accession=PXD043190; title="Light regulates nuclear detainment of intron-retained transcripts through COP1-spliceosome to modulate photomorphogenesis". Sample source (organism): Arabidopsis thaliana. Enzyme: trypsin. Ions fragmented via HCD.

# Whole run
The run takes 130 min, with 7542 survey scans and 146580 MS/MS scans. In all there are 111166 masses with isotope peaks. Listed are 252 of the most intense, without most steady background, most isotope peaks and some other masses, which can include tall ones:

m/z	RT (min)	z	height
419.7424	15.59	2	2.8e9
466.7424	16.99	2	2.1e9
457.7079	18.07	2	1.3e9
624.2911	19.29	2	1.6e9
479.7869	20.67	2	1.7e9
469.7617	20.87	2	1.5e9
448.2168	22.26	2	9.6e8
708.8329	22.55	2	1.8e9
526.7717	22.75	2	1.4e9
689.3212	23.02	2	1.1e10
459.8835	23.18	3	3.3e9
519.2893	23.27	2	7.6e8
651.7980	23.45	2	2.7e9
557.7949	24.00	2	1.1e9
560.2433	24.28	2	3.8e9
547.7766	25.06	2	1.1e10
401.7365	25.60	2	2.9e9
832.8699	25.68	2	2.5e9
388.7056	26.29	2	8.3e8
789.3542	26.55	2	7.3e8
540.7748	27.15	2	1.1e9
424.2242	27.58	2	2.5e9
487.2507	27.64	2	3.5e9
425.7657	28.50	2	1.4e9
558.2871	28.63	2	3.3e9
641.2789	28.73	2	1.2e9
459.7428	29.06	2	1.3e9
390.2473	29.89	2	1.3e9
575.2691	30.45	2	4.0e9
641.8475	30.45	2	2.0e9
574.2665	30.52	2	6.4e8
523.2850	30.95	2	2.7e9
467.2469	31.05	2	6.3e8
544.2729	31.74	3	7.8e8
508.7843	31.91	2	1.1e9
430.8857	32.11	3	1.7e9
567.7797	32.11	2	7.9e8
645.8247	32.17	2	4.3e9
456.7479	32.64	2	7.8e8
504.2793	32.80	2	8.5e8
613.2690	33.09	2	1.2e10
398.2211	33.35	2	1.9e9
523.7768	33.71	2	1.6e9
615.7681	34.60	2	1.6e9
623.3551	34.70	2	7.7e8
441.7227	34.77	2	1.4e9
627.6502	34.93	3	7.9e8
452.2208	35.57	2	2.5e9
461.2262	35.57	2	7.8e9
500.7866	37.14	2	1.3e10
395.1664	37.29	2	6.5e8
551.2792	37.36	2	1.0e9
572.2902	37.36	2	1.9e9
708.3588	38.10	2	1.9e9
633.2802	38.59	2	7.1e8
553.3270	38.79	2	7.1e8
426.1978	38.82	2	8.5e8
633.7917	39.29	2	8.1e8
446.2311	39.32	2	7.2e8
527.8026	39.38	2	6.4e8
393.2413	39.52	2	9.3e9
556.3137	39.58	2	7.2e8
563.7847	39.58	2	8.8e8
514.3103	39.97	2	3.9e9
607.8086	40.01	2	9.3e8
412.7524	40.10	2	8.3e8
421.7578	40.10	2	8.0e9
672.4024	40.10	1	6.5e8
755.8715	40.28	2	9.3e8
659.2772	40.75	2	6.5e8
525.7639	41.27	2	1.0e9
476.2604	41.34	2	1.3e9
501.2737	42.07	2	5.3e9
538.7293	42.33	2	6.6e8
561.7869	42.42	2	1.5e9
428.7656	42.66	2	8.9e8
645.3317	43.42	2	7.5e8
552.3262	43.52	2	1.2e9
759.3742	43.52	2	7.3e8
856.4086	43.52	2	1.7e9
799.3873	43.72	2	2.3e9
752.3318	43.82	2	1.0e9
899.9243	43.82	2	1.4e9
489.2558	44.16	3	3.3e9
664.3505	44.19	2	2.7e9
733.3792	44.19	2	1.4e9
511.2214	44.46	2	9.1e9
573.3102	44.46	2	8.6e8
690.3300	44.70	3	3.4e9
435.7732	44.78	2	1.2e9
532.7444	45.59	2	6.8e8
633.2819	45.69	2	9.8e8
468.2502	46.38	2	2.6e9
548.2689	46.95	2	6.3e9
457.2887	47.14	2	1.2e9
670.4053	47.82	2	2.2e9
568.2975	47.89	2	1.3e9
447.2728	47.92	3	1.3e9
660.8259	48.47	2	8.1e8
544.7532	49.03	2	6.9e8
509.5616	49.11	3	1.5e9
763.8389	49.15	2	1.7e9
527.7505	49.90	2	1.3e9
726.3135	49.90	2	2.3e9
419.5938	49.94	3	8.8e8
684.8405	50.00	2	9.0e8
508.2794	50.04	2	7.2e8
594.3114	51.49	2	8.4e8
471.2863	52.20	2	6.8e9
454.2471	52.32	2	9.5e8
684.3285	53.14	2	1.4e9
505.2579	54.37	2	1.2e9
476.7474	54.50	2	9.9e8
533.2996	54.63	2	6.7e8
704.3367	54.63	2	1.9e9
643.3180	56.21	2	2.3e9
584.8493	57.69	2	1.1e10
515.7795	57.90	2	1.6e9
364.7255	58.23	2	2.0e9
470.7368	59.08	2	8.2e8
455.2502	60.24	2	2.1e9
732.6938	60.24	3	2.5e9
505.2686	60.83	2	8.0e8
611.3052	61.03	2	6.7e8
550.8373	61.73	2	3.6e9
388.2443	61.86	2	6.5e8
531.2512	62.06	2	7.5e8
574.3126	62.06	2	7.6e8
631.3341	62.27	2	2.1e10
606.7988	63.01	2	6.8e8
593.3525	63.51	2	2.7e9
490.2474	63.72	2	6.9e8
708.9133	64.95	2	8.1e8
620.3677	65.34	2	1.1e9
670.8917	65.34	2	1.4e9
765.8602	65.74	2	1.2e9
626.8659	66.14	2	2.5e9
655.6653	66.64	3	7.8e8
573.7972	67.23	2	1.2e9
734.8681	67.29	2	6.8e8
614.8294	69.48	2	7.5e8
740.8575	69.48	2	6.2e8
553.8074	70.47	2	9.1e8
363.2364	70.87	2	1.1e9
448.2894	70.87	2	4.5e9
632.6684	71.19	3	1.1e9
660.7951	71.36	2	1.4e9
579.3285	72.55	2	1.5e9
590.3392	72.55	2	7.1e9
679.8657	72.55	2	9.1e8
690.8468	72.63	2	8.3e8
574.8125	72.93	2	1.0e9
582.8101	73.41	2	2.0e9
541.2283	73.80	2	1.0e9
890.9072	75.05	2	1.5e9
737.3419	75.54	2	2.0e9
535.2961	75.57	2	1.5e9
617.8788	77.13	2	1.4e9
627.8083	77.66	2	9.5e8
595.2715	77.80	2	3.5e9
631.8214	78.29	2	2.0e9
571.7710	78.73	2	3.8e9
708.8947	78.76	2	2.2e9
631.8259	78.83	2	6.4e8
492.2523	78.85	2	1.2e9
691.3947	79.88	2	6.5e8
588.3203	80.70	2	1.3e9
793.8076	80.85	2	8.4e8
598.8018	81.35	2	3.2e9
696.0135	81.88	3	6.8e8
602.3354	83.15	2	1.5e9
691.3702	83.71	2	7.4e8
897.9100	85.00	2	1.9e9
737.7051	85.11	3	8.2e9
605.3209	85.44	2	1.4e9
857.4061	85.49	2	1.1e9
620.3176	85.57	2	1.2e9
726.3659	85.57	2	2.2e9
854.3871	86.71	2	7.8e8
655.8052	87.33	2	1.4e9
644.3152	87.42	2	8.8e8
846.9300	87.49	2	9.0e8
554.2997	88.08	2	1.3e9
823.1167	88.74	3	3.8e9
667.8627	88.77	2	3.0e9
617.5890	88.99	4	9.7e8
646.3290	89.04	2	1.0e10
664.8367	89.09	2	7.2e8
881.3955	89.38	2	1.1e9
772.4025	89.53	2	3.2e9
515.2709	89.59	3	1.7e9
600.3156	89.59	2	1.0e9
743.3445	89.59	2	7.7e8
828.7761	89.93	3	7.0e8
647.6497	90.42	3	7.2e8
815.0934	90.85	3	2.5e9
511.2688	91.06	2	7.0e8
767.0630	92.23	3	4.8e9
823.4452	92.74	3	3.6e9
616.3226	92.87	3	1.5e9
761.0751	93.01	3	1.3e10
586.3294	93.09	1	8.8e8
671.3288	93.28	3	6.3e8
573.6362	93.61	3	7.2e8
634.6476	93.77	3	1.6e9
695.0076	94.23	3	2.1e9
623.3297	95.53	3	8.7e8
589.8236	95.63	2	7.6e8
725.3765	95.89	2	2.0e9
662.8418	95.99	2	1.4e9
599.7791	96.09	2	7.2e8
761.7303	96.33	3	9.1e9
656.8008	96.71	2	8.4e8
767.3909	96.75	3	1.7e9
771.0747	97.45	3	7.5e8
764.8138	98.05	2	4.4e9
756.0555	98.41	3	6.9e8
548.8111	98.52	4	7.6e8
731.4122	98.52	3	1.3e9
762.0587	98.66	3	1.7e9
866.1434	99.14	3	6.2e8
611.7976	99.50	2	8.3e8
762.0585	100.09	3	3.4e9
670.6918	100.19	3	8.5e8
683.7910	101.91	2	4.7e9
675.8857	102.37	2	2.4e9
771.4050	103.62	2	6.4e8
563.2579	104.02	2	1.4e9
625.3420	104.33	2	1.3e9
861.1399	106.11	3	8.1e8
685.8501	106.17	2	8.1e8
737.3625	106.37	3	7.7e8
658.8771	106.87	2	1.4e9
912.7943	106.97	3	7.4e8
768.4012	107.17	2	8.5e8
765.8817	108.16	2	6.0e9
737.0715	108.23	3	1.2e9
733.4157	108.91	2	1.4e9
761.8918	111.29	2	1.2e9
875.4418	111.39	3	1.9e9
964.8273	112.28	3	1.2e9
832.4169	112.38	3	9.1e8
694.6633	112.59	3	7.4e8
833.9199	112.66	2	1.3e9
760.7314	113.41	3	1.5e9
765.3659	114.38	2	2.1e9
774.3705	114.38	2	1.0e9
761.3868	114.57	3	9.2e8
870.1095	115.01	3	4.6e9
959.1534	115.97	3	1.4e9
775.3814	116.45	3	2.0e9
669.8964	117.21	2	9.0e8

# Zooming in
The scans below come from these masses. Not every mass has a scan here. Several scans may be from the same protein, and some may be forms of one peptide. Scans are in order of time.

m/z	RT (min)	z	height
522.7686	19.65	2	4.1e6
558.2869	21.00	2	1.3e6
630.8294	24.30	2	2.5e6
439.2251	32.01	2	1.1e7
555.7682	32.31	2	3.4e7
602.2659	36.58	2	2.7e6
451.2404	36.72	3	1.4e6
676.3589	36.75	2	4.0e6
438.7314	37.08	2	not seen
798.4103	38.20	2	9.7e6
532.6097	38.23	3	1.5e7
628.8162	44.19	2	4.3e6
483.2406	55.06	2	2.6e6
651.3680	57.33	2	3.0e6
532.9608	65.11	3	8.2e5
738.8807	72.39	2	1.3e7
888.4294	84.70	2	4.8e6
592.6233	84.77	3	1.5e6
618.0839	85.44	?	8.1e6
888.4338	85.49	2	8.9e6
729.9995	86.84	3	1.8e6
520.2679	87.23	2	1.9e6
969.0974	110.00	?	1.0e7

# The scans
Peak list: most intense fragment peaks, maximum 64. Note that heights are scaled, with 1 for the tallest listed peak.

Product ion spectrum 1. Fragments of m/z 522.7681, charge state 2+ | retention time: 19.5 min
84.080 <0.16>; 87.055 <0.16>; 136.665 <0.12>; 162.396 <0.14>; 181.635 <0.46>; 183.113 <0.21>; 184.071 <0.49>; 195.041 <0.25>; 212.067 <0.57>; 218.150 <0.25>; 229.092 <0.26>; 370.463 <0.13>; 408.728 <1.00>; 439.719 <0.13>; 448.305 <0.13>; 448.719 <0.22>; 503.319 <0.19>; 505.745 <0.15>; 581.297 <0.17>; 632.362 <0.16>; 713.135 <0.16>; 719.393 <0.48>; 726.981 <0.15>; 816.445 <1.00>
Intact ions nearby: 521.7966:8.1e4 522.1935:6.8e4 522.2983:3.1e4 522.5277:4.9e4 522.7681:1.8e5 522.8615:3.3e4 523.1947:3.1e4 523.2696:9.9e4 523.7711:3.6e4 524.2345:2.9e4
Proposed peptide: NNPSEATIAK
Posterior probability: 99%
From: Magnesium-chelatase subunit ChlH, chloroplastic (CHLH, Q9FNB0)
Fragment ions:
- 84.080: imm(K-NH3)
- 87.055: a1
- 212.067: b2-NH3
- 218.150: y2
- 229.092: b2
- 408.728: y8++
- 503.319: y5
- 632.362: y6
- 719.393: y7
- 816.445: y8

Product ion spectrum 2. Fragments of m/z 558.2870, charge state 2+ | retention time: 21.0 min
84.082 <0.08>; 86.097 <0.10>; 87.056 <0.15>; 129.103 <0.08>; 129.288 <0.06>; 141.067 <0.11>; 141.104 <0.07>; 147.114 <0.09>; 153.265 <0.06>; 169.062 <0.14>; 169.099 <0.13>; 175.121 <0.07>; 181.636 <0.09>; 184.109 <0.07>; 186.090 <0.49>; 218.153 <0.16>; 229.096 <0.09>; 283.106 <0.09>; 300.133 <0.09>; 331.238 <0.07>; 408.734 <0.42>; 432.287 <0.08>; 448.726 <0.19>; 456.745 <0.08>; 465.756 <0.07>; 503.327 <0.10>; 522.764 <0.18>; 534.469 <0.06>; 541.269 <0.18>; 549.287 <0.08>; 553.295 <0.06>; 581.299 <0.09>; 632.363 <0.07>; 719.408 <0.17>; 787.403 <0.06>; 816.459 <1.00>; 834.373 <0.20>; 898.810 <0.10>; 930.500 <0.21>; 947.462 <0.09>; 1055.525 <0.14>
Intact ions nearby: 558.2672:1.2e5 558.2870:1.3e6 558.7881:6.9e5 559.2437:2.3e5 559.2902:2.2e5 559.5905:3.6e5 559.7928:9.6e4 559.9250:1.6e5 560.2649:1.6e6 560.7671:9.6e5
Relative to scan 1, this peptide measures about 71.04 Da heavier. The peaks in common include scan 1's y2, y5, y6, y7, y8 and y8++. Shifted by that mass: that scan's b2 to 300.133 (b3 here).
Proposed peptide: ANNPSEATIAK
Posterior probability: 99%
From: Magnesium-chelatase subunit ChlH, chloroplastic (CHLH, Q9FNB0)
Fragment ions:
- 84.082: imm(K-NH3)
- 86.097: imm(L/I)
- 87.056: imm(N)
- 129.103: y1-H2O
- 147.114: y1
- 169.062: b2-NH3
- 186.090: b2
- 218.153: y2
- 229.096: internal-NN
- 283.106: b3-NH3
- 300.133: b3
- 331.238: y3
- 408.734: y8++
- 432.287: y4
- 456.745: y9-H2O++
- 465.756: y9++
- 503.327: y5
- 522.764: y10++
- 549.287: prec-H2O++
- 632.363: y6
- 719.408: y7
- 816.459: y8
- 930.500: y9

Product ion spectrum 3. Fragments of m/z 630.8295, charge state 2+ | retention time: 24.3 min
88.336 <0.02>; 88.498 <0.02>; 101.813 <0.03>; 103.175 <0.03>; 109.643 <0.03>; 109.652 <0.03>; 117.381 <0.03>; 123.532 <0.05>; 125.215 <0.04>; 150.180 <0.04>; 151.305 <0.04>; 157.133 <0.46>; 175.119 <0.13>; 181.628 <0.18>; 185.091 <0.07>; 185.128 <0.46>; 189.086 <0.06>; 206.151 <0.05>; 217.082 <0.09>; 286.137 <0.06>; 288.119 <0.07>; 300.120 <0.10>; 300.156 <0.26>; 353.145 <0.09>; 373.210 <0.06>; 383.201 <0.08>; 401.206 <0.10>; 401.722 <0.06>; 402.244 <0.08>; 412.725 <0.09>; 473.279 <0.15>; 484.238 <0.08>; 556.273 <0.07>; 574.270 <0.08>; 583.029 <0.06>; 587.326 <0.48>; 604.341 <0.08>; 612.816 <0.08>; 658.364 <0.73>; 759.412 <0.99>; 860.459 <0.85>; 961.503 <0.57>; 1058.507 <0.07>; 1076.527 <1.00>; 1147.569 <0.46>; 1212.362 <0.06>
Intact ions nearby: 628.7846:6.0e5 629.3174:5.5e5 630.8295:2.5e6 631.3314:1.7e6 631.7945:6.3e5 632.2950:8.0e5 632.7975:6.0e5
Proposed peptide: IADTTTANAQVR
Posterior probability: 99%
From: Magnesium-chelatase subunit ChlH, chloroplastic (CHLH, Q9FNB0)
Fragment ions:
- 157.133: a2
- 175.119: y1
- 185.128: b2
- 189.086: internal-DT-CO
- 217.082: internal-DT
- 288.119: internal-ADT
- 300.156: b3
- 373.210: a4
- 401.206: b4
- 402.244: y3
- 473.279: y4
- 484.238: b5-H2O
- 587.326: y5
- 658.364: y6
- 759.412: y7
- 860.459: y8
- 961.503: y9
- 1058.507: y10-H2O
- 1076.527: y10
- 1147.569: y11

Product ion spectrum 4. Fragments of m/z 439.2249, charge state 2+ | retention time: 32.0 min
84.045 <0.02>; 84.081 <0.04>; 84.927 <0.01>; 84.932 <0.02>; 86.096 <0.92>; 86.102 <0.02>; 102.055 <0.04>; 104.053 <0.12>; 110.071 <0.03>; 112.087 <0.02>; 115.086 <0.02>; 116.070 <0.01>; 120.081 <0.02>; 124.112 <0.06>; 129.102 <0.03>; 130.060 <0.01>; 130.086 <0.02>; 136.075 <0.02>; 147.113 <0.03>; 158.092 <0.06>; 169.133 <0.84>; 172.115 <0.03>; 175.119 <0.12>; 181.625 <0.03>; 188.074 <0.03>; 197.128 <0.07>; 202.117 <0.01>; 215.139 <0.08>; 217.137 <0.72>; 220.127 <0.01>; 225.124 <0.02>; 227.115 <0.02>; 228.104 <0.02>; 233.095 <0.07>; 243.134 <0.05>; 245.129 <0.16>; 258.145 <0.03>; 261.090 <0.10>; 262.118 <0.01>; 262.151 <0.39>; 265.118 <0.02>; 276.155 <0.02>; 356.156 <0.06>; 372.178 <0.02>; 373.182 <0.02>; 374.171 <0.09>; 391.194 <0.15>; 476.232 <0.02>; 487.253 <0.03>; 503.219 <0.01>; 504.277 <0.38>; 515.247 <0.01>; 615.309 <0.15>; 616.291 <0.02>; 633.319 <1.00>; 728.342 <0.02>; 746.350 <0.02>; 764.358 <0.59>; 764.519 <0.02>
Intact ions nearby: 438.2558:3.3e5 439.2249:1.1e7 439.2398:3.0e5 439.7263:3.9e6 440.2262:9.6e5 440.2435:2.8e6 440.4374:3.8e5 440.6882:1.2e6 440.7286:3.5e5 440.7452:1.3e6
Proposed peptide: IMEIESR
Posterior probability: 99%
From: Magnesium-chelatase subunit ChlH, chloroplastic (CHLH, Q9FNB0)
Fragment ions:
- 84.045: imm(E-H2O)
- 86.096: imm(L/I)
- 102.055: imm(E)
- 104.053: imm(M)
- 112.087: imm(R-NH3)
- 158.092: y1-NH3
- 175.119: y1
- 215.139: internal-EI-CO
- 217.137: a2
- 225.124: internal-EI-H2O
- 233.095: internal-ME-CO
- 243.134: internal-EI
- 245.129: b2
- 261.090: internal-ME
- 262.151: y2
- 372.178: internal-EIE
- 373.182: y3-H2O
- 374.171: b3
- 391.194: y3
- 487.253: b4
- 503.219: internal-MEIE
- 504.277: y4
- 615.309: y5-H2O
- 616.291: b5
- 633.319: y5
- 746.350: y6-H2O
- 764.358: y6

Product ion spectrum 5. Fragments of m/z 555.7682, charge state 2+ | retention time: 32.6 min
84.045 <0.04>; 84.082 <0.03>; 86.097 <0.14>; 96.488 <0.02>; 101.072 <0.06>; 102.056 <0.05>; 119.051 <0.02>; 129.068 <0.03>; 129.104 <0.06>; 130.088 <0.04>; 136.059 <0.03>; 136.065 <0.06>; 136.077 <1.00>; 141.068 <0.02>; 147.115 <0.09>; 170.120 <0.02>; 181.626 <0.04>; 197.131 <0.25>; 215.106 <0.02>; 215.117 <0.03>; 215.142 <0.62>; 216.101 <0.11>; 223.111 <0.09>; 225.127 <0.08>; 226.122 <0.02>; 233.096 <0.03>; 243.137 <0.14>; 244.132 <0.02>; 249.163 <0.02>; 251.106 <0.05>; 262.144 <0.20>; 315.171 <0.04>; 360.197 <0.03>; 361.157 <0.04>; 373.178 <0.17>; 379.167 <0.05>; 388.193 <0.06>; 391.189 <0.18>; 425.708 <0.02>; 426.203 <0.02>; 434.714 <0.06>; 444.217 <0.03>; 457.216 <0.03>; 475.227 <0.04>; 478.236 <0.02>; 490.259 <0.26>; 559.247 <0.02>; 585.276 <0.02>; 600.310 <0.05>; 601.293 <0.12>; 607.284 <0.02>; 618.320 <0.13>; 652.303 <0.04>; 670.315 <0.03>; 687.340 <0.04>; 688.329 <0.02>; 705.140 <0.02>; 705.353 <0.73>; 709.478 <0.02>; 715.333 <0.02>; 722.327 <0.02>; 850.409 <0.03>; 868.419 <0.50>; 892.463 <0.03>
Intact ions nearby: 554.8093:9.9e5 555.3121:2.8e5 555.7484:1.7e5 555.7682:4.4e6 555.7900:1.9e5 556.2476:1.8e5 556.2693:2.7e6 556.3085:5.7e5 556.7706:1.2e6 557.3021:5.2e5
Proposed peptide: ELYSQVEDK
Posterior probability: 99%
From: Magnesium-chelatase subunit ChlH, chloroplastic (CHLH, Q9FNB0)
Fragment ions:
- 84.045: imm(E-H2O)
- 84.082: imm(K-NH3)
- 86.097: imm(L/I)
- 101.072: imm(Q)
- 102.056: a1
- 129.104: y1-H2O
- 130.088: y1-NH3
- 136.077: imm(Y)
- 147.115: y1
- 215.142: a2
- 216.101: internal-SQ
- 223.111: internal-YS-CO
- 225.127: b2-H2O
- 233.096: internal-YS-H2O
- 243.137: b2
- 244.132: y2-H2O
- 251.106: internal-YS
- 262.144: y2
- 315.171: internal-SQV
- 361.157: internal-YSQ-H2O
- 373.178: y3-H2O
- 379.167: internal-YSQ
- 388.193: b3-H2O
- 391.189: y3
- 425.708: y7-H2O++
- 426.203: y7-NH3++
- 434.714: y7++
- 444.217: internal-SQVE
- 475.227: b4-H2O
- 478.236: internal-YSQV
- 490.259: y4
- 600.310: y5-H2O
- 601.293: y5-NH3
- 618.320: y5
- 687.340: y6-H2O
- 688.329: y6-NH3
- 705.353: y6
- 850.409: y7-H2O
- 868.419: y7

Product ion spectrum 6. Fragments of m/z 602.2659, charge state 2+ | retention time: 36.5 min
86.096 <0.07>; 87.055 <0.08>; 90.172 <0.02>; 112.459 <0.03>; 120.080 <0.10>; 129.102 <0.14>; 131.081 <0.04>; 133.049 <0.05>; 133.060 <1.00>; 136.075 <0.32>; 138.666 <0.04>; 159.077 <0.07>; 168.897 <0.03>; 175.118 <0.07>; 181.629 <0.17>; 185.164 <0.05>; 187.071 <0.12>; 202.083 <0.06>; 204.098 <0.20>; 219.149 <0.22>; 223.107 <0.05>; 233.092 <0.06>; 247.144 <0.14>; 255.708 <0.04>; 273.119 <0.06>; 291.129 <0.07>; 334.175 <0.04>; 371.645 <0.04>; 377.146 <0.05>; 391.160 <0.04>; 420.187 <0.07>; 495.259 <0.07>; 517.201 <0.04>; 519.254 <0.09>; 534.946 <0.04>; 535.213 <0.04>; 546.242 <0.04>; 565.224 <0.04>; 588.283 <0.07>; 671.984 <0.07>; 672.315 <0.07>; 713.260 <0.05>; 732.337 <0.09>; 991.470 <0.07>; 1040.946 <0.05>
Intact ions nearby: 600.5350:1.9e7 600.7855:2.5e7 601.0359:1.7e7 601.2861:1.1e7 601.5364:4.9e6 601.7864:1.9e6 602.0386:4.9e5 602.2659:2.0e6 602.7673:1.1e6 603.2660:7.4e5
Proposed peptide: VFSNASGSYSAN
Posterior probability: 99%
From: Magnesium-chelatase subunit ChlH, chloroplastic (CHLH, Q9FNB0)
Fragment ions:
- 87.055: imm(N)
- 120.080: imm(F)
- 131.081: internal-AS-CO
- 133.060: y1
- 136.075: imm(Y)
- 159.077: internal-AS
- 187.071: y2-NH3
- 202.083: internal-SN
- 204.098: y2
- 219.149: a2
- 247.144: b2
- 273.119: y3-H2O
- 291.129: y3
- 334.175: b3
- 420.187: internal-FSNA
- 519.254: b5

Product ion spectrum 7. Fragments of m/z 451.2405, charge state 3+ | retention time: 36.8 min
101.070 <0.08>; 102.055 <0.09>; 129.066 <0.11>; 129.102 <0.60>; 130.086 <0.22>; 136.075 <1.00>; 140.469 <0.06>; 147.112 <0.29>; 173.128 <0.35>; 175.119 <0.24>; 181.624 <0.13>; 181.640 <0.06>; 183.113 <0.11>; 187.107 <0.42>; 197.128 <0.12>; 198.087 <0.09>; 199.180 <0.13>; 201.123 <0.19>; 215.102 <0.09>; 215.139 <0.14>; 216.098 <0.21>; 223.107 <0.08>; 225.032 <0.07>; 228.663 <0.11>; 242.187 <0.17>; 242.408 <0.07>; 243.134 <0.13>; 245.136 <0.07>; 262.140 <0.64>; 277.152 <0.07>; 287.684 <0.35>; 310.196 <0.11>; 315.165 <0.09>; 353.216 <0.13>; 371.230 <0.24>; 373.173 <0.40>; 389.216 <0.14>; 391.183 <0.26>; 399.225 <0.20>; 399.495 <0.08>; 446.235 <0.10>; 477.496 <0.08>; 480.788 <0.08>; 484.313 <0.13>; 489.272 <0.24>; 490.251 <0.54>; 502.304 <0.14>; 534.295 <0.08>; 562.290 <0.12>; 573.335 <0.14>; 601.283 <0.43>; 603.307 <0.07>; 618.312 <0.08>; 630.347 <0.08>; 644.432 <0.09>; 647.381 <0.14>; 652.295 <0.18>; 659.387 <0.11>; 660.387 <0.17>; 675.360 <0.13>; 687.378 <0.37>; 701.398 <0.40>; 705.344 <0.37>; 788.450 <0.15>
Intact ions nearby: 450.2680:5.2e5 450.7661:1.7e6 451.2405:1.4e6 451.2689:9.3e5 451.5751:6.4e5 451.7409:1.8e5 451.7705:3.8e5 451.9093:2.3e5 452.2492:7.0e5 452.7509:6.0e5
Compared with scan 5, the neutral mass is about 241.18 Da heavier. The peaks in common include scan 5's y1, y2, y3, y4, y5 and y6. Shifted by that mass: scan 5's b2 to 484.313 (b4 here).
Proposed peptide: LKELYSQVEDK
Posterior probability: 99%
From: Magnesium-chelatase subunit ChlH, chloroplastic (CHLH, Q9FNB0)
Fragment ions:
- 101.070: imm(Q)
- 102.055: imm(E)
- 129.102: y1-H2O
- 130.086: y1-NH3
- 136.075: imm(Y)
- 147.112: y1
- 198.087: internal-SQ-H2O
- 215.139: internal-EL-CO
- 216.098: internal-SQ
- 242.187: b2
- 243.134: internal-EL
- 262.140: y2
- 315.165: internal-SQV
- 353.216: b3-H2O
- 371.230: b3
- 373.173: y3-H2O
- 391.183: y3
- 484.313: b4
- 490.251: y4
- 534.295: internal-KELY
- 601.283: y5-NH3
- 603.307: b10++
- 618.312: y5
- 630.347: b5-NH3
- 647.381: b5
- 705.344: y6

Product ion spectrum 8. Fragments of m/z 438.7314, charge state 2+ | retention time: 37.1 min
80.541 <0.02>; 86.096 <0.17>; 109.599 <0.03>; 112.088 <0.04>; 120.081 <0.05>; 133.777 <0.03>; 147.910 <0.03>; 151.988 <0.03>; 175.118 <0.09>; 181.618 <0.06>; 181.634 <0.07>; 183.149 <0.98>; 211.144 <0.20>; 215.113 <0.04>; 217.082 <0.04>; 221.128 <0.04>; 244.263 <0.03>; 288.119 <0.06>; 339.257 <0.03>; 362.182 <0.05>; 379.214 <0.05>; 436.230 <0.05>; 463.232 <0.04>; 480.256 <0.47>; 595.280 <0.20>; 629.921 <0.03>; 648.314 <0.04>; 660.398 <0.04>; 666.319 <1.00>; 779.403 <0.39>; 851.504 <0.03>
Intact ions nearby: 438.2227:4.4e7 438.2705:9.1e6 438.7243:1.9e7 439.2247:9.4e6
Proposed peptide: PIADTFGR
Posterior probability: 99%
From: Magnesium-chelatase subunit ChlH, chloroplastic (CHLH, Q9FNB0)
Fragment ions:
- 86.096: imm(L/I)
- 112.088: imm(R-NH3)
- 120.081: imm(F)
- 175.118: y1
- 183.149: a2
- 211.144: b2
- 215.113: y2-NH3
- 217.082: internal-DT
- 288.119: internal-ADT
- 362.182: y3-NH3
- 463.232: y4-NH3
- 480.256: y4
- 595.280: y5
- 648.314: y6-H2O
- 666.319: y6
- 779.403: y7

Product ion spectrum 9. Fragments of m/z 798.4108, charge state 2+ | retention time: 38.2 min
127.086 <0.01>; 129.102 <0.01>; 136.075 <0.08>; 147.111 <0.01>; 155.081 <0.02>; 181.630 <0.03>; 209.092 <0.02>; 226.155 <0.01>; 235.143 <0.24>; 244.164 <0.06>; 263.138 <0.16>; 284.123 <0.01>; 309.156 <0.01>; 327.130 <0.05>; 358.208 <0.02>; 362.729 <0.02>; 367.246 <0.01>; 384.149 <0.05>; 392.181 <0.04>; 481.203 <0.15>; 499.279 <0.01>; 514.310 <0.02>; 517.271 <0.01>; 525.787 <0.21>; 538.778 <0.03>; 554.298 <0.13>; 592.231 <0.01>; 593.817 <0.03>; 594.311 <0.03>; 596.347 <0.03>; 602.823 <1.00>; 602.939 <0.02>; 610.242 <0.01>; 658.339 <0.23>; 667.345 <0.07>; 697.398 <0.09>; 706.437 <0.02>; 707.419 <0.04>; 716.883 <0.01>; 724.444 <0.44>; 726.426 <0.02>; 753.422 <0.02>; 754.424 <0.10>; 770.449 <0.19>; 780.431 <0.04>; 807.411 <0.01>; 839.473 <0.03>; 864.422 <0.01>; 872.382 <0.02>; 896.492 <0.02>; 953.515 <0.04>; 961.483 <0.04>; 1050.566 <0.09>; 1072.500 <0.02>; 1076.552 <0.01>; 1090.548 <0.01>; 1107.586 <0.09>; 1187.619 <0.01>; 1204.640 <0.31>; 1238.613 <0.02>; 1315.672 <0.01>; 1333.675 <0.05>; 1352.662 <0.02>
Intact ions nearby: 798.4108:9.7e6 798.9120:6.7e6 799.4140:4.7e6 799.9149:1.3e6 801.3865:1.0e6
Proposed peptide: YVEPGPGGDPIRNPK
Posterior probability: 99%
From: Magnesium-chelatase subunit ChlH, chloroplastic (CHLH, Q9FNB0)
Fragment ions:
- 127.086: internal-PG-CO
- 129.102: y1-H2O
- 136.075: imm(Y)
- 147.111: y1
- 155.081: internal-PG
- 226.155: y2-H2O
- 235.143: a2
- 244.164: y2
- 263.138: b2
- 284.123: internal-EPG
- 309.156: internal-PGPG
- 327.130: internal-PGGD
- 358.208: y3
- 367.246: internal-PIR
- 392.181: b3
- 481.203: internal-PGPGGD
- 514.310: y4
- 517.271: y10-NH3++
- 525.787: y10++
- 554.298: y11++
- 593.817: y12-H2O++
- 594.311: y12-NH3++
- 602.823: y12++
- 658.339: y13-H2O++
- 667.345: y13++
- 707.419: y6-NH3
- 716.883: y14++
- 724.444: y6
- 839.473: y7
- 872.382: b9
- 896.492: y8
- 953.515: y9
- 1050.566: y10
- 1107.586: y11
- 1187.619: y12-NH3
- 1204.640: y12
- 1238.613: b12
- 1315.672: y13-H2O
- 1333.675: y13
- 1352.662: b13

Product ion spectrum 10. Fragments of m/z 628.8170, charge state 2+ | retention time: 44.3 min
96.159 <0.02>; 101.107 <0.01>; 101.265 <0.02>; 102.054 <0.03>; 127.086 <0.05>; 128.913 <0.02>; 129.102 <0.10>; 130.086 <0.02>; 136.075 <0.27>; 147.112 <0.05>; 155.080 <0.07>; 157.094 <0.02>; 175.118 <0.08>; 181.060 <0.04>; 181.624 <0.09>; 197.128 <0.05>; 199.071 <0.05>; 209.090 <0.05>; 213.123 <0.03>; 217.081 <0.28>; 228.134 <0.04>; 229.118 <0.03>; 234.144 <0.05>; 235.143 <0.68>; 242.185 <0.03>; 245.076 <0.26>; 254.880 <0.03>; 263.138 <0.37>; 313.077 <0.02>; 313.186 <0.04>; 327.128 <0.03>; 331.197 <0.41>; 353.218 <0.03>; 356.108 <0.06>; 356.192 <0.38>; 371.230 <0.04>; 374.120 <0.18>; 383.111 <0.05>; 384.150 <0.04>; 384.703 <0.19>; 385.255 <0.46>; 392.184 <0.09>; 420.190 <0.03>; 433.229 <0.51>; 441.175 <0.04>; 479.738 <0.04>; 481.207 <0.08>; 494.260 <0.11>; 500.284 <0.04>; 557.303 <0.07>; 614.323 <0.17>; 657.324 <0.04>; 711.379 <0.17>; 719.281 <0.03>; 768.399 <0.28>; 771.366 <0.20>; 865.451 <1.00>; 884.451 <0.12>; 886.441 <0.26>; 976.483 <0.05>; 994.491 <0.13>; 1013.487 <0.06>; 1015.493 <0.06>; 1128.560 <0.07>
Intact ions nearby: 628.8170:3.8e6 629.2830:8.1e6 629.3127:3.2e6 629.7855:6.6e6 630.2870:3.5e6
Compared with scan 9, this peptide measures about 339.19 Da lighter. The peaks in common include scan 9's b2 and b3. Shifted by that mass: that scan's y4 to 175.118 (y1 here), y6 to 385.255 (y3 here), y7 to 500.284 (y4 here), y8 to 557.303 (y5 here), y9 to 614.323 (y6 here).
Proposed peptide: YVEPGPGGDPIR
Posterior probability: 99%
From: Magnesium-chelatase subunit ChlH, chloroplastic (CHLH, Q9FNB0)
Fragment ions:
- 102.054: imm(E)
- 127.086: internal-PG-CO
- 136.075: imm(Y)
- 155.080: internal-PG
- 175.118: y1
- 229.118: internal-VE
- 235.143: a2
- 263.138: b2
- 327.128: internal-PGGD
- 356.192: y7++
- 384.703: y8++
- 385.255: y3
- 392.184: b3
- 433.229: y9++
- 500.284: y4
- 557.303: y5
- 614.323: y6
- 711.379: y7
- 768.399: y8
- 865.451: y9
- 976.483: y10-H2O
- 994.491: y10
Looks chimeric with: DEEINYYPSK (2+, m/z 629.28): y1 147.112, y2 234.144, b2 245.076, y3 331.197, b3 374.120, y4 494.260, y5 657.324, y6 771.366, y7 884.451, y8 1013.487

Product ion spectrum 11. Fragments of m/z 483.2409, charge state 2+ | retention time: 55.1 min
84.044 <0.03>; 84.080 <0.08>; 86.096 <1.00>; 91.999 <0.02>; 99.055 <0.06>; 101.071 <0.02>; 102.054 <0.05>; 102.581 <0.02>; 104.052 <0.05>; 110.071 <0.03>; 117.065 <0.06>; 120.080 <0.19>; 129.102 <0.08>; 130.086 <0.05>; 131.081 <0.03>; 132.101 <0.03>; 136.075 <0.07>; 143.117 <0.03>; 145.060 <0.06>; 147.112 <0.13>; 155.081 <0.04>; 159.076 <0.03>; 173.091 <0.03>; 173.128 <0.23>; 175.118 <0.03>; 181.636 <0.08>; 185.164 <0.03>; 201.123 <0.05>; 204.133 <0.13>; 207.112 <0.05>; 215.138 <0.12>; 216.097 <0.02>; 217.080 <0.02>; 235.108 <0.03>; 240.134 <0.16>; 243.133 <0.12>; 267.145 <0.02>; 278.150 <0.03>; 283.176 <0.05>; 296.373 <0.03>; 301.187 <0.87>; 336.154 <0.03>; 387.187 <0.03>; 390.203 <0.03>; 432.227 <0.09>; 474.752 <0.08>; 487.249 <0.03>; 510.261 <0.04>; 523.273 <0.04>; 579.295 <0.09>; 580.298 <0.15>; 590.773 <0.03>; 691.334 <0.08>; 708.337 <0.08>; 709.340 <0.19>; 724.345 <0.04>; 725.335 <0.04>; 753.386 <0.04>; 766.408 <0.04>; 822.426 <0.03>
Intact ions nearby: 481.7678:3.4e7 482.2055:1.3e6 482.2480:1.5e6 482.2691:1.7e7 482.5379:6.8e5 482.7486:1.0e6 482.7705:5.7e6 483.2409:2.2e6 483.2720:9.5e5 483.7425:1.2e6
Proposed peptide: GSLEFMPGK
Posterior probability: 99%
From: Magnesium-chelatase subunit ChlH, chloroplastic (CHLH, Q9FNB0)
Fragment ions:
- 84.044: imm(E-H2O)
- 84.080: imm(K-NH3)
- 86.096: imm(L/I)
- 102.054: imm(E)
- 104.052: imm(M)
- 117.065: a2
- 120.080: imm(F)
- 129.102: y1-H2O
- 130.086: y1-NH3
- 145.060: b2
- 147.112: y1
- 155.081: internal-PG
- 173.128: internal-SL-CO
- 201.123: internal-SL
- 204.133: y2
- 215.138: internal-LE-CO
- 240.134: b3-H2O
- 243.133: internal-LE
- 283.176: y3-H2O
- 301.187: y3
- 387.187: b4
- 390.203: internal-LEF
- 432.227: y4
- 579.295: y5
- 708.337: y6

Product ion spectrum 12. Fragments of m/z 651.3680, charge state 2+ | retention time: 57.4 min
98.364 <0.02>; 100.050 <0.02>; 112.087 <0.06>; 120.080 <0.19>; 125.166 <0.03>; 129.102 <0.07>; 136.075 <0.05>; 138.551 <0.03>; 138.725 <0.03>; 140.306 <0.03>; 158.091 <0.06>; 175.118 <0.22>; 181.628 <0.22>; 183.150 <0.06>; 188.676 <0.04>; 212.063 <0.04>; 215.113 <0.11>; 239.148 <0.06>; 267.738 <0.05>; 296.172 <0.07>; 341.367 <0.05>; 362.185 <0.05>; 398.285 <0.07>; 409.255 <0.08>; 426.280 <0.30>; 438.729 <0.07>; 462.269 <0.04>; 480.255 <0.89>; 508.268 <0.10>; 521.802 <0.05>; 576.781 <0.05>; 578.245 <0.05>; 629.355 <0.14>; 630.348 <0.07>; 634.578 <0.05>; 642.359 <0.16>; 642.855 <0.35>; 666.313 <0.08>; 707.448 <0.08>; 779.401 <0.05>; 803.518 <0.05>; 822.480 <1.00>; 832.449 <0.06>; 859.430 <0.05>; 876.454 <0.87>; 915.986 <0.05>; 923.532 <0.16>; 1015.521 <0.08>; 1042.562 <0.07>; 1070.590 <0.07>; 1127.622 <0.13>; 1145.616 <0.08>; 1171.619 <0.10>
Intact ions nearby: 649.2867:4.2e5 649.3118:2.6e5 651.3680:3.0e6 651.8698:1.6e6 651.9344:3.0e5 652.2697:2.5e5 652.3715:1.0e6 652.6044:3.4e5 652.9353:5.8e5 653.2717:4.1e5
Against scan 8, this peptide measures about 425.27 Da heavier. Recurring here: that scan's y1, y4, y6 and y7.
Proposed peptide: IGVRPIADTFGR
Posterior probability: 99%
From: Magnesium-chelatase subunit ChlH, chloroplastic (CHLH, Q9FNB0)
Fragment ions:
- 112.087: imm(R-NH3)
- 120.080: imm(F)
- 158.091: y1-NH3
- 175.118: y1
- 215.113: y2-NH3
- 362.185: y3-NH3
- 398.285: a4
- 409.255: b4-NH3
- 426.280: b4
- 438.729: y8++
- 462.269: b9++
- 480.255: y4
- 508.268: y9-NH3++
- 642.359: prec-H2O++
- 642.855: prec-NH3++
- 666.313: y6
- 707.448: b7
- 779.401: y7
- 822.480: b8
- 859.430: y8-NH3
- 876.454: y8
- 923.532: b9
- 1015.521: y9-NH3
- 1070.590: b10
- 1127.622: b11
- 1171.619: y11-NH3

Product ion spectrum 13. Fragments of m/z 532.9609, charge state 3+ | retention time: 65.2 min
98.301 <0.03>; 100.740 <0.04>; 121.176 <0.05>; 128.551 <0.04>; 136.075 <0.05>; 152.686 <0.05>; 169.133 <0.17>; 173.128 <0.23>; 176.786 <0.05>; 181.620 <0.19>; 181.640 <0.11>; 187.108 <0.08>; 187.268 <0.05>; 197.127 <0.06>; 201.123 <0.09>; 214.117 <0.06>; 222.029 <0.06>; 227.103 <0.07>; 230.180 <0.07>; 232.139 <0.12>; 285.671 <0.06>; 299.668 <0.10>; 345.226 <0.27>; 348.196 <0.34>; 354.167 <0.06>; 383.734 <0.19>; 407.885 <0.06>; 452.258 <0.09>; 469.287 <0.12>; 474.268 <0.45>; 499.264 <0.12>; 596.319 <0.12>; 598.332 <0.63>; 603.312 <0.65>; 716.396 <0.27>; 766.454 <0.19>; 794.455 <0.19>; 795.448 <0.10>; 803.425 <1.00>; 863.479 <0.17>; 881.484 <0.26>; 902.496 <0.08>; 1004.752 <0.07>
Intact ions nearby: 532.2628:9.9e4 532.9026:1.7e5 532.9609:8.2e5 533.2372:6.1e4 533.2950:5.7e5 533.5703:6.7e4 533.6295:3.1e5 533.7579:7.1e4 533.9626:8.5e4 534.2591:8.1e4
Proposed peptide: VNRVEPVSLEELGR
Posterior probability: 99%
From: Magnesium-chelatase subunit ChlH, chloroplastic (CHLH, Q9FNB0)
Fragment ions:
- 169.133: internal-PV-CO
- 173.128: internal-SL-CO
- 187.108: internal-VS
- 197.127: internal-PV
- 201.123: internal-SL
- 214.117: b2
- 227.103: internal-EP
- 232.139: y2
- 299.668: b5++
- 345.226: y3
- 348.196: b6++
- 452.258: b4-NH3
- 469.287: b4
- 474.268: y4
- 499.264: internal-NRVE
- 598.332: b5
- 603.312: y5
- 716.396: y6
- 766.454: a7
- 794.455: b7
- 803.425: y7
- 863.479: b8-H2O
- 881.484: b8
- 902.496: y8

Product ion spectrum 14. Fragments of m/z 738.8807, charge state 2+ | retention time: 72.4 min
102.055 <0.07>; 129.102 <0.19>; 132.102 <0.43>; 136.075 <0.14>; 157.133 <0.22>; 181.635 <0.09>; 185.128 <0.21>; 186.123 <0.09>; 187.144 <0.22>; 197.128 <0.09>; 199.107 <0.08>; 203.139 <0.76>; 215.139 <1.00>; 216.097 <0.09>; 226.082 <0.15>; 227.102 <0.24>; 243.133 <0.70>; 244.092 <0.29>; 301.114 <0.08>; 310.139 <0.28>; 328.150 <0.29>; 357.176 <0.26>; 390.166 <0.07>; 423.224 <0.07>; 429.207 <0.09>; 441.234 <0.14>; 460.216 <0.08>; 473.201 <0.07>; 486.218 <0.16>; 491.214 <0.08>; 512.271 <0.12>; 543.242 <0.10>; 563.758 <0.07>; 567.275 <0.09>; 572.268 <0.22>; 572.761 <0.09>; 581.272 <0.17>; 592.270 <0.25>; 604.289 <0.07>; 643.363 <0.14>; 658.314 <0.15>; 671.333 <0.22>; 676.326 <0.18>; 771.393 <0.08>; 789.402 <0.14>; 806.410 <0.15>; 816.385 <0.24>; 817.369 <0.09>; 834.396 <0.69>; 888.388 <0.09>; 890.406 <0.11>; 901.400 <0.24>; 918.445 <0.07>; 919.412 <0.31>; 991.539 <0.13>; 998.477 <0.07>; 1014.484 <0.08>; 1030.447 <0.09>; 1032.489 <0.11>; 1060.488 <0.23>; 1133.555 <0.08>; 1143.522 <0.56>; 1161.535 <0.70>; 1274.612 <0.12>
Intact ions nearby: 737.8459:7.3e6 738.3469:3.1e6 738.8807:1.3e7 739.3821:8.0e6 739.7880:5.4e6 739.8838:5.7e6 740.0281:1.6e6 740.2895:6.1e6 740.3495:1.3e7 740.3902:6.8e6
Proposed peptide: LENEGKYPETIAL
Posterior probability: 99%
From: Magnesium-chelatase subunit ChlH, chloroplastic (CHLH, Q9FNB0)
Fragment ions:
- 102.055: imm(E)
- 132.102: y1
- 136.075: imm(Y)
- 185.128: y2-H2O
- 186.123: internal-GK
- 199.107: internal-PE-CO
- 203.139: y2
- 215.139: a2
- 216.097: internal-EN-CO
- 226.082: internal-EN-H2O
- 227.102: internal-PE
- 243.133: b2
- 244.092: internal-EN
- 301.114: internal-NEG
- 310.139: internal-PET-H2O
- 328.150: internal-PET
- 357.176: b3
- 390.166: internal-YPE
- 429.207: internal-NEGK
- 441.234: internal-PETI
- 486.218: b4
- 491.214: internal-YPET
- 512.271: internal-PETIA
- 543.242: b5
- 572.268: b10-H2O++
- 572.761: b10-NH3++
- 581.272: b10++
- 643.363: y6
- 671.333: b6
- 816.385: b7-H2O
- 817.369: b7-NH3
- 834.396: b7
- 991.539: y9
- 1032.489: a9
- 1060.488: b9
- 1143.522: b10-H2O
- 1161.535: b10
- 1274.612: b11

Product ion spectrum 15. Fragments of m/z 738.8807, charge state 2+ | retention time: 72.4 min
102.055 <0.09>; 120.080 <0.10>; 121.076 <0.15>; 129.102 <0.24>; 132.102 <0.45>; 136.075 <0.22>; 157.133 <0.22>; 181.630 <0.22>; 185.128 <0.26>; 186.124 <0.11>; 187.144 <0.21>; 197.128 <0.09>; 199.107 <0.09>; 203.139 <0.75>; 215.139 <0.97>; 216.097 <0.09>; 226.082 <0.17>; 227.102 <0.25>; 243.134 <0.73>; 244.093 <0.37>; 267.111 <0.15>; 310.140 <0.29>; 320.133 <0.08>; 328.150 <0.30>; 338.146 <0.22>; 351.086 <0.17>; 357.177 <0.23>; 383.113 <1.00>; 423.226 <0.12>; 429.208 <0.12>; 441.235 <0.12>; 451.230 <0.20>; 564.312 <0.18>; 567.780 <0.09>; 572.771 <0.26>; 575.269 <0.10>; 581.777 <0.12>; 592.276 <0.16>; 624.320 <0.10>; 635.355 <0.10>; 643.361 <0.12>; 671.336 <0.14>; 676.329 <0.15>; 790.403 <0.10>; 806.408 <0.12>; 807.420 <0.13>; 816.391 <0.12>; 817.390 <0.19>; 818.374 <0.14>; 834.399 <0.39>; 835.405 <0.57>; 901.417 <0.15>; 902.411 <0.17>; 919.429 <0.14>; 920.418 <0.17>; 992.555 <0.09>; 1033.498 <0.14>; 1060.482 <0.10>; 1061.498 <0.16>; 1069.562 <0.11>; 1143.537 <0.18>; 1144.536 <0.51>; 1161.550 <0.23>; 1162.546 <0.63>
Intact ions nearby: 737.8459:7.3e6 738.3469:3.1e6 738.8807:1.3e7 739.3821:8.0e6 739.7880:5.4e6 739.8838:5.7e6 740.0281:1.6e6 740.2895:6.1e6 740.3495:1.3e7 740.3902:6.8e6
The same precursor as scan 14 and at about the same time. Shared peaks include that scan's b2, b3, b6, b7, b10, y1, y2 and y6.
Proposed peptide: LENEGKYPETIAL
Posterior probability: 99%
From: Magnesium-chelatase subunit ChlH, chloroplastic (CHLH, Q9FNB0)
Fragment ions:
- 102.055: imm(E)
- 132.102: y1
- 136.075: imm(Y)
- 185.128: y2-H2O
- 203.139: y2
- 215.139: a2
- 243.134: b2
- 310.140: internal-PET-H2O
- 328.150: internal-PET
- 357.177: b3
- 429.208: internal-NEGK
- 441.235: internal-PETI
- 643.361: y6
- 671.336: b6
- 806.408: a7
- 816.391: b7-H2O
- 834.399: b7
- 1143.537: b10-H2O
- 1161.550: b10

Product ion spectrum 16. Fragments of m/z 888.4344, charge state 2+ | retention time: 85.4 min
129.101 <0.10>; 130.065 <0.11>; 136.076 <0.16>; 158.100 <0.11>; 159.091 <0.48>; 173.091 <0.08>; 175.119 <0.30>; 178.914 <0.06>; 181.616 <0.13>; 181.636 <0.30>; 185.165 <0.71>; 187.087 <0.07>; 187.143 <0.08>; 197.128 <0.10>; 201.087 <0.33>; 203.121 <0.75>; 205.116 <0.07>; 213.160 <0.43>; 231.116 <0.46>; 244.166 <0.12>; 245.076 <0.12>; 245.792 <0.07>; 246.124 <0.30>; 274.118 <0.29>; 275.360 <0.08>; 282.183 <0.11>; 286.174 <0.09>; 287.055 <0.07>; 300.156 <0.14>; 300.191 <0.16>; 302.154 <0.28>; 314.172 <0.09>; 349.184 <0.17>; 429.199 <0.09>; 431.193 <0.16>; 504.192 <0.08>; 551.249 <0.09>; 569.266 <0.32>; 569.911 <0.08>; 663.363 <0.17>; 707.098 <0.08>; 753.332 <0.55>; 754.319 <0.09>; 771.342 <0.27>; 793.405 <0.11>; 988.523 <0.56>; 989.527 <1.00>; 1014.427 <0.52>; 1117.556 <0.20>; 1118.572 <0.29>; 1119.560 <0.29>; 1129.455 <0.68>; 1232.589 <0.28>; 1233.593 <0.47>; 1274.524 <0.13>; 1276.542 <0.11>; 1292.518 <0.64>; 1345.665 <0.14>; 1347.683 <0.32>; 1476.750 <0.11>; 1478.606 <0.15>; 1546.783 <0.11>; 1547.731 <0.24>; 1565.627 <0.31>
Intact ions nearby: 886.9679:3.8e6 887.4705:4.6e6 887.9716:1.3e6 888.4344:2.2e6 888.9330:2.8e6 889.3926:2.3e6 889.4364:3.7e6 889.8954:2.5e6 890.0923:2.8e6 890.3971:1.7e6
Proposed peptide: MVAELDEPVEQNFVR
Posterior probability: 99%
From: Magnesium-chelatase subunit ChlH, chloroplastic (CHLH, Q9FNB0)
Fragment ions:
- 175.119: y1
- 203.121: a2
- 231.116: b2
- 300.156: internal-VAE
- 302.154: b3
- 314.172: internal-AEL
- 429.199: internal-AELD
- 431.193: b4
- 663.363: y5
- 988.523: y8
- 1117.556: y9
- 1232.589: y10
- 1345.665: y11

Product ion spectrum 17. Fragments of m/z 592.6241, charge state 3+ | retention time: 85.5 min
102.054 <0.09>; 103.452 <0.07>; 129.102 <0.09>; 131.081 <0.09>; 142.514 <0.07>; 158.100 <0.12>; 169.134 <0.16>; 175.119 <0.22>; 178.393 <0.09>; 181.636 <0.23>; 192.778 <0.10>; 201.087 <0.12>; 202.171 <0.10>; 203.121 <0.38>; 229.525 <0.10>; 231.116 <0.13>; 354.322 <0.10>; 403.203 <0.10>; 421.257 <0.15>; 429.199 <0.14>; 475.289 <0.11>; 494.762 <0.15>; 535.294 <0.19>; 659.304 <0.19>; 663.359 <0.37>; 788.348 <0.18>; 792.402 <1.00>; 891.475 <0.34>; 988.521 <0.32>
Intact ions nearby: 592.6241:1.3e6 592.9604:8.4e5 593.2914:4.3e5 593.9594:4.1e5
Same neutral mass as scan 16, at another charge and at about the same time. Shared peaks include scan 16's b2, y1, y5 and y8.
Proposed peptide: MVAELDEPVEQNFVR
Posterior probability: 99%
From: Magnesium-chelatase subunit ChlH, chloroplastic (CHLH, Q9FNB0)
Fragment ions:
- 102.054: imm(E)
- 175.119: y1
- 201.087: internal-AE
- 203.121: a2
- 231.116: b2
- 421.257: y3
- 429.199: internal-AELD
- 494.762: y8++
- 535.294: y4
- 659.304: b6
- 663.359: y5
- 788.348: b7
- 792.402: y6
- 891.475: y7
- 988.521: y8

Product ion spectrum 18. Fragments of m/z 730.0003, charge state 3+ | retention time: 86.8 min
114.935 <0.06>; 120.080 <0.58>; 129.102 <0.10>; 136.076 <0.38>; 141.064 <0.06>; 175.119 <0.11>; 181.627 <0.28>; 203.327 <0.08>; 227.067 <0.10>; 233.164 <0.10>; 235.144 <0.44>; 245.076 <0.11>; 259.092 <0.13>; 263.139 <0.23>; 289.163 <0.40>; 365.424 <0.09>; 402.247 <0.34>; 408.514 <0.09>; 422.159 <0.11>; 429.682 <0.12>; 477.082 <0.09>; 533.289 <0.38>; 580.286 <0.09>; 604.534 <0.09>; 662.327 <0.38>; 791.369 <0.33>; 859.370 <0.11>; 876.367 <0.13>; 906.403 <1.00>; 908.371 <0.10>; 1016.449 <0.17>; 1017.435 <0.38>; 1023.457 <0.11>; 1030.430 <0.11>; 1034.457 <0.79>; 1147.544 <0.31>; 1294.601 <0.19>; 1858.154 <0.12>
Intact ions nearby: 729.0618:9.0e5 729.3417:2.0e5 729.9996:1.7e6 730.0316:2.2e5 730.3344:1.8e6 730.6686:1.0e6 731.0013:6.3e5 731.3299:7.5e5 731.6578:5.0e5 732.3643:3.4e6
Proposed peptide: VYEEANSTFIQDEEMLNR
Posterior probability: 99%
From: Magnesium-chelatase subunit ChlH, chloroplastic (CHLH, Q9FNB0)
Fragment ions:
- 120.080: imm(F)
- 136.076: imm(Y)
- 175.119: y1
- 227.067: internal-DE-H2O
- 235.144: a2
- 245.076: internal-DE
- 259.092: internal-EE
- 263.139: b2
- 289.163: y2
- 402.247: y3
- 422.159: internal-YEE
- 533.289: y4
- 662.327: y5
- 791.369: y6
- 876.367: b8-H2O
- 906.403: y7
- 1016.449: y8-H2O
- 1017.435: y8-NH3
- 1034.457: y8
- 1147.544: y9
- 1294.601: y10

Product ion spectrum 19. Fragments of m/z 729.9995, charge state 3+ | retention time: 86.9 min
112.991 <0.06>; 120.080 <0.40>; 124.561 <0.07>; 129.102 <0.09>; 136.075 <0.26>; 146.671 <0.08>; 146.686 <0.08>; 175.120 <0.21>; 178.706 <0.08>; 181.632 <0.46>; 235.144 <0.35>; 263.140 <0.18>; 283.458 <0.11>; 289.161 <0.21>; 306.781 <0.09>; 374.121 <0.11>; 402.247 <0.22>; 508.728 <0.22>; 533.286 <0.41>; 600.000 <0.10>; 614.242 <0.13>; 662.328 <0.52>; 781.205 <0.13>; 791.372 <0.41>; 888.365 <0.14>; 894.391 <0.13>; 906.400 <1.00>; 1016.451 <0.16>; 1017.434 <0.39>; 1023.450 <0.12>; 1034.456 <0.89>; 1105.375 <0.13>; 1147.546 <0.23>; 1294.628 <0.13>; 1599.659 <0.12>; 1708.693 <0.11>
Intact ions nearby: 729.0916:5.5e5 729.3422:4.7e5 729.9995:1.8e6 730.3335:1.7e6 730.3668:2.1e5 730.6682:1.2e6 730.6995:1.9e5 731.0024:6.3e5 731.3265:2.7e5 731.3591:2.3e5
Same precursor as scan 18 and at about the same time. Recurring here: scan 18's y3, y4, y5, y6, y7, y8, y9 and y10.
Proposed peptide: VYEEANSTFIQDEEMLNR
Posterior probability: 99%
From: Magnesium-chelatase subunit ChlH, chloroplastic (CHLH, Q9FNB0)
Fragment ions:
- 120.080: imm(F)
- 136.075: imm(Y)
- 175.120: y1
- 235.144: a2
- 263.140: b2
- 289.161: y2
- 374.121: internal-DEE
- 402.247: y3
- 508.728: y8-H2O++
- 533.286: y4
- 662.328: y5
- 791.372: y6
- 894.391: b8
- 906.400: y7
- 1016.451: y8-H2O
- 1017.434: y8-NH3
- 1023.450: b9-H2O
- 1034.456: y8
- 1147.546: y9
- 1294.628: y10

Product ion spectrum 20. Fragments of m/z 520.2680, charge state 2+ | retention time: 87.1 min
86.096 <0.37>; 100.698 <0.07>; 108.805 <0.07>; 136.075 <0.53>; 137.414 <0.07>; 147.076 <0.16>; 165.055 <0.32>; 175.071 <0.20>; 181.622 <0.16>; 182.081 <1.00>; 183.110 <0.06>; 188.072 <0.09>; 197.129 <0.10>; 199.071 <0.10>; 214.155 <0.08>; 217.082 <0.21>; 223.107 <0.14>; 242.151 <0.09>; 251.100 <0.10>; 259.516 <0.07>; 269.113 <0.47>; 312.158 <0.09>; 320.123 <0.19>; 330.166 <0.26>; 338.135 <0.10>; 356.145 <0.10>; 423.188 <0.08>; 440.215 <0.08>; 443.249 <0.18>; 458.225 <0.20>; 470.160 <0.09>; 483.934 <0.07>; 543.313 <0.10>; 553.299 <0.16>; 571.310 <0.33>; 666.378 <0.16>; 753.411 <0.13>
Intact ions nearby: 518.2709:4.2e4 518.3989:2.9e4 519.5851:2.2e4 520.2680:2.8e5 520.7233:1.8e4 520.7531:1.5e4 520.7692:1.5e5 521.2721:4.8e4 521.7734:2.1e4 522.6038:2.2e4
Proposed peptide: QLSELISSY
Posterior probability: 99%
From: Magnesium-chelatase subunit ChlH, chloroplastic (CHLH, Q9FNB0)
Fragment ions:
- 86.096: imm(L/I)
- 136.075: imm(Y)
- 147.076: internal-SS-CO
- 175.071: internal-SS
- 182.081: y1
- 199.071: internal-SE-H2O
- 214.155: a2
- 217.082: internal-SE
- 242.151: b2
- 251.100: y2-H2O
- 269.113: y2
- 312.158: b3-NH3
- 330.166: internal-LSE
- 338.135: y3-H2O
- 356.145: y3
- 440.215: b4-H2O
- 443.249: internal-LSEL
- 458.225: b4
- 543.313: a5
- 553.299: b5-H2O
- 571.310: b5
- 666.378: b6-H2O
- 753.411: b7-H2O

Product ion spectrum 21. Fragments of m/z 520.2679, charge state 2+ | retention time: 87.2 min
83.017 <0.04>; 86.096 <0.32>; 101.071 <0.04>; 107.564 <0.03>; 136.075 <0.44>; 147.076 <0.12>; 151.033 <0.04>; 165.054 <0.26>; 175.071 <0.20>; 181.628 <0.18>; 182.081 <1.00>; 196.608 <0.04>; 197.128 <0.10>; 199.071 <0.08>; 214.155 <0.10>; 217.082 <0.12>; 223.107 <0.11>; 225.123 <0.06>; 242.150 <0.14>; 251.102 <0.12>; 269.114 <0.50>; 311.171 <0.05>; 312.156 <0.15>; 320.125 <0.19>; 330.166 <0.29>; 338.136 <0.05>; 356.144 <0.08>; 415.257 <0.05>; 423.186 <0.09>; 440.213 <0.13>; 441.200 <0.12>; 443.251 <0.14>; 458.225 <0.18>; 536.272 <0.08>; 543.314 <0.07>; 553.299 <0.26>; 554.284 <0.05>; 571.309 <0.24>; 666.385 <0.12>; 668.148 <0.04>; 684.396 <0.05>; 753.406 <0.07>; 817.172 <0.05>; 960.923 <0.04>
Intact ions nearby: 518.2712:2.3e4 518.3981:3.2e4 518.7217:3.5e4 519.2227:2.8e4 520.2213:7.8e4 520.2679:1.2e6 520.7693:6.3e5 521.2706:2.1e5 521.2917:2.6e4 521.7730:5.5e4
The same precursor as scan 20 and at about the same time. Shared peaks include that scan's b2, b4, b5, y1, y2 and y3.
Proposed peptide: QLSELISSY
Posterior probability: 99%
From: Magnesium-chelatase subunit ChlH, chloroplastic (CHLH, Q9FNB0)
Fragment ions:
- 86.096: imm(L/I)
- 101.071: a1
- 136.075: imm(Y)
- 147.076: internal-SS-CO
- 175.071: internal-SS
- 182.081: y1
- 199.071: internal-SE-H2O
- 214.155: a2
- 217.082: internal-SE
- 225.123: b2-NH3
- 242.150: b2
- 251.102: y2-H2O
- 269.114: y2
- 311.171: b3-H2O
- 312.156: b3-NH3
- 330.166: internal-LSE
- 338.136: y3-H2O
- 356.144: y3
- 440.213: b4-H2O
- 441.200: b4-NH3
- 443.251: internal-LSEL
- 458.225: b4
- 543.314: a5
- 553.299: b5-H2O
- 554.284: b5-NH3
- 571.309: b5
- 666.385: b6-H2O
- 684.396: b6
- 753.406: b7-H2O

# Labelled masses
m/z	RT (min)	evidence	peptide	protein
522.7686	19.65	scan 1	NNPSEATIAK	CHLH
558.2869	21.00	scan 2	ANNPSEATIAK	CHLH
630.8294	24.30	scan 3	IADTTTANAQVR	CHLH
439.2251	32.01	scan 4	IMEIESR	CHLH
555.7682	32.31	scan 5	ELYSQVEDK	CHLH
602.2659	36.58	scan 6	VFSNASGSYSAN	CHLH
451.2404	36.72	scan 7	LKELYSQVEDK	CHLH
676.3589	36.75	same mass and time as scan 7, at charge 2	LKELYSQVEDK	CHLH
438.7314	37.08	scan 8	PIADTFGR	CHLH
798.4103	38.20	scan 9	YVEPGPGGDPIRNPK	CHLH
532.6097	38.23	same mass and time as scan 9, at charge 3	YVEPGPGGDPIRNPK	CHLH
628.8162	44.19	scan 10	YVEPGPGGDPIR	CHLH
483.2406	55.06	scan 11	GSLEFMPGK	CHLH
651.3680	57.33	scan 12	IGVRPIADTFGR	CHLH
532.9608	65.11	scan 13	VNRVEPVSLEELGR	CHLH
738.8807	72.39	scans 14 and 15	LENEGKYPETIAL	CHLH
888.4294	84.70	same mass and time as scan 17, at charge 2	MVAELDEPVEQNFVR	CHLH
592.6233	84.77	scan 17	MVAELDEPVEQNFVR	CHLH
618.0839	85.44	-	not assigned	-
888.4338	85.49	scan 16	MVAELDEPVEQNFVR	CHLH
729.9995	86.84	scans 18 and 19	VYEEANSTFIQDEEMLNR	CHLH
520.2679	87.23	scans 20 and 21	QLSELISSY	CHLH
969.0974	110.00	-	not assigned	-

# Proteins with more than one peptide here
- Scans 1, 2, 3, 4, 5, 6, 7, 8, 9, 10, 11, 12, 13, 14, 15, 16, 17, 18, 19, 20 and 21: 17 peptides of Magnesium-chelatase subunit ChlH, chloroplastic (CHLH, Q9FNB0). These scans cover residues 669-677, 702-712, 738-746, 800-806, 966-980, 1018-1030, 1052-1077, 1107-1121, 1142-1153, 1247-1258, 1313-1330 and 1365-1375 of its 1381 residues.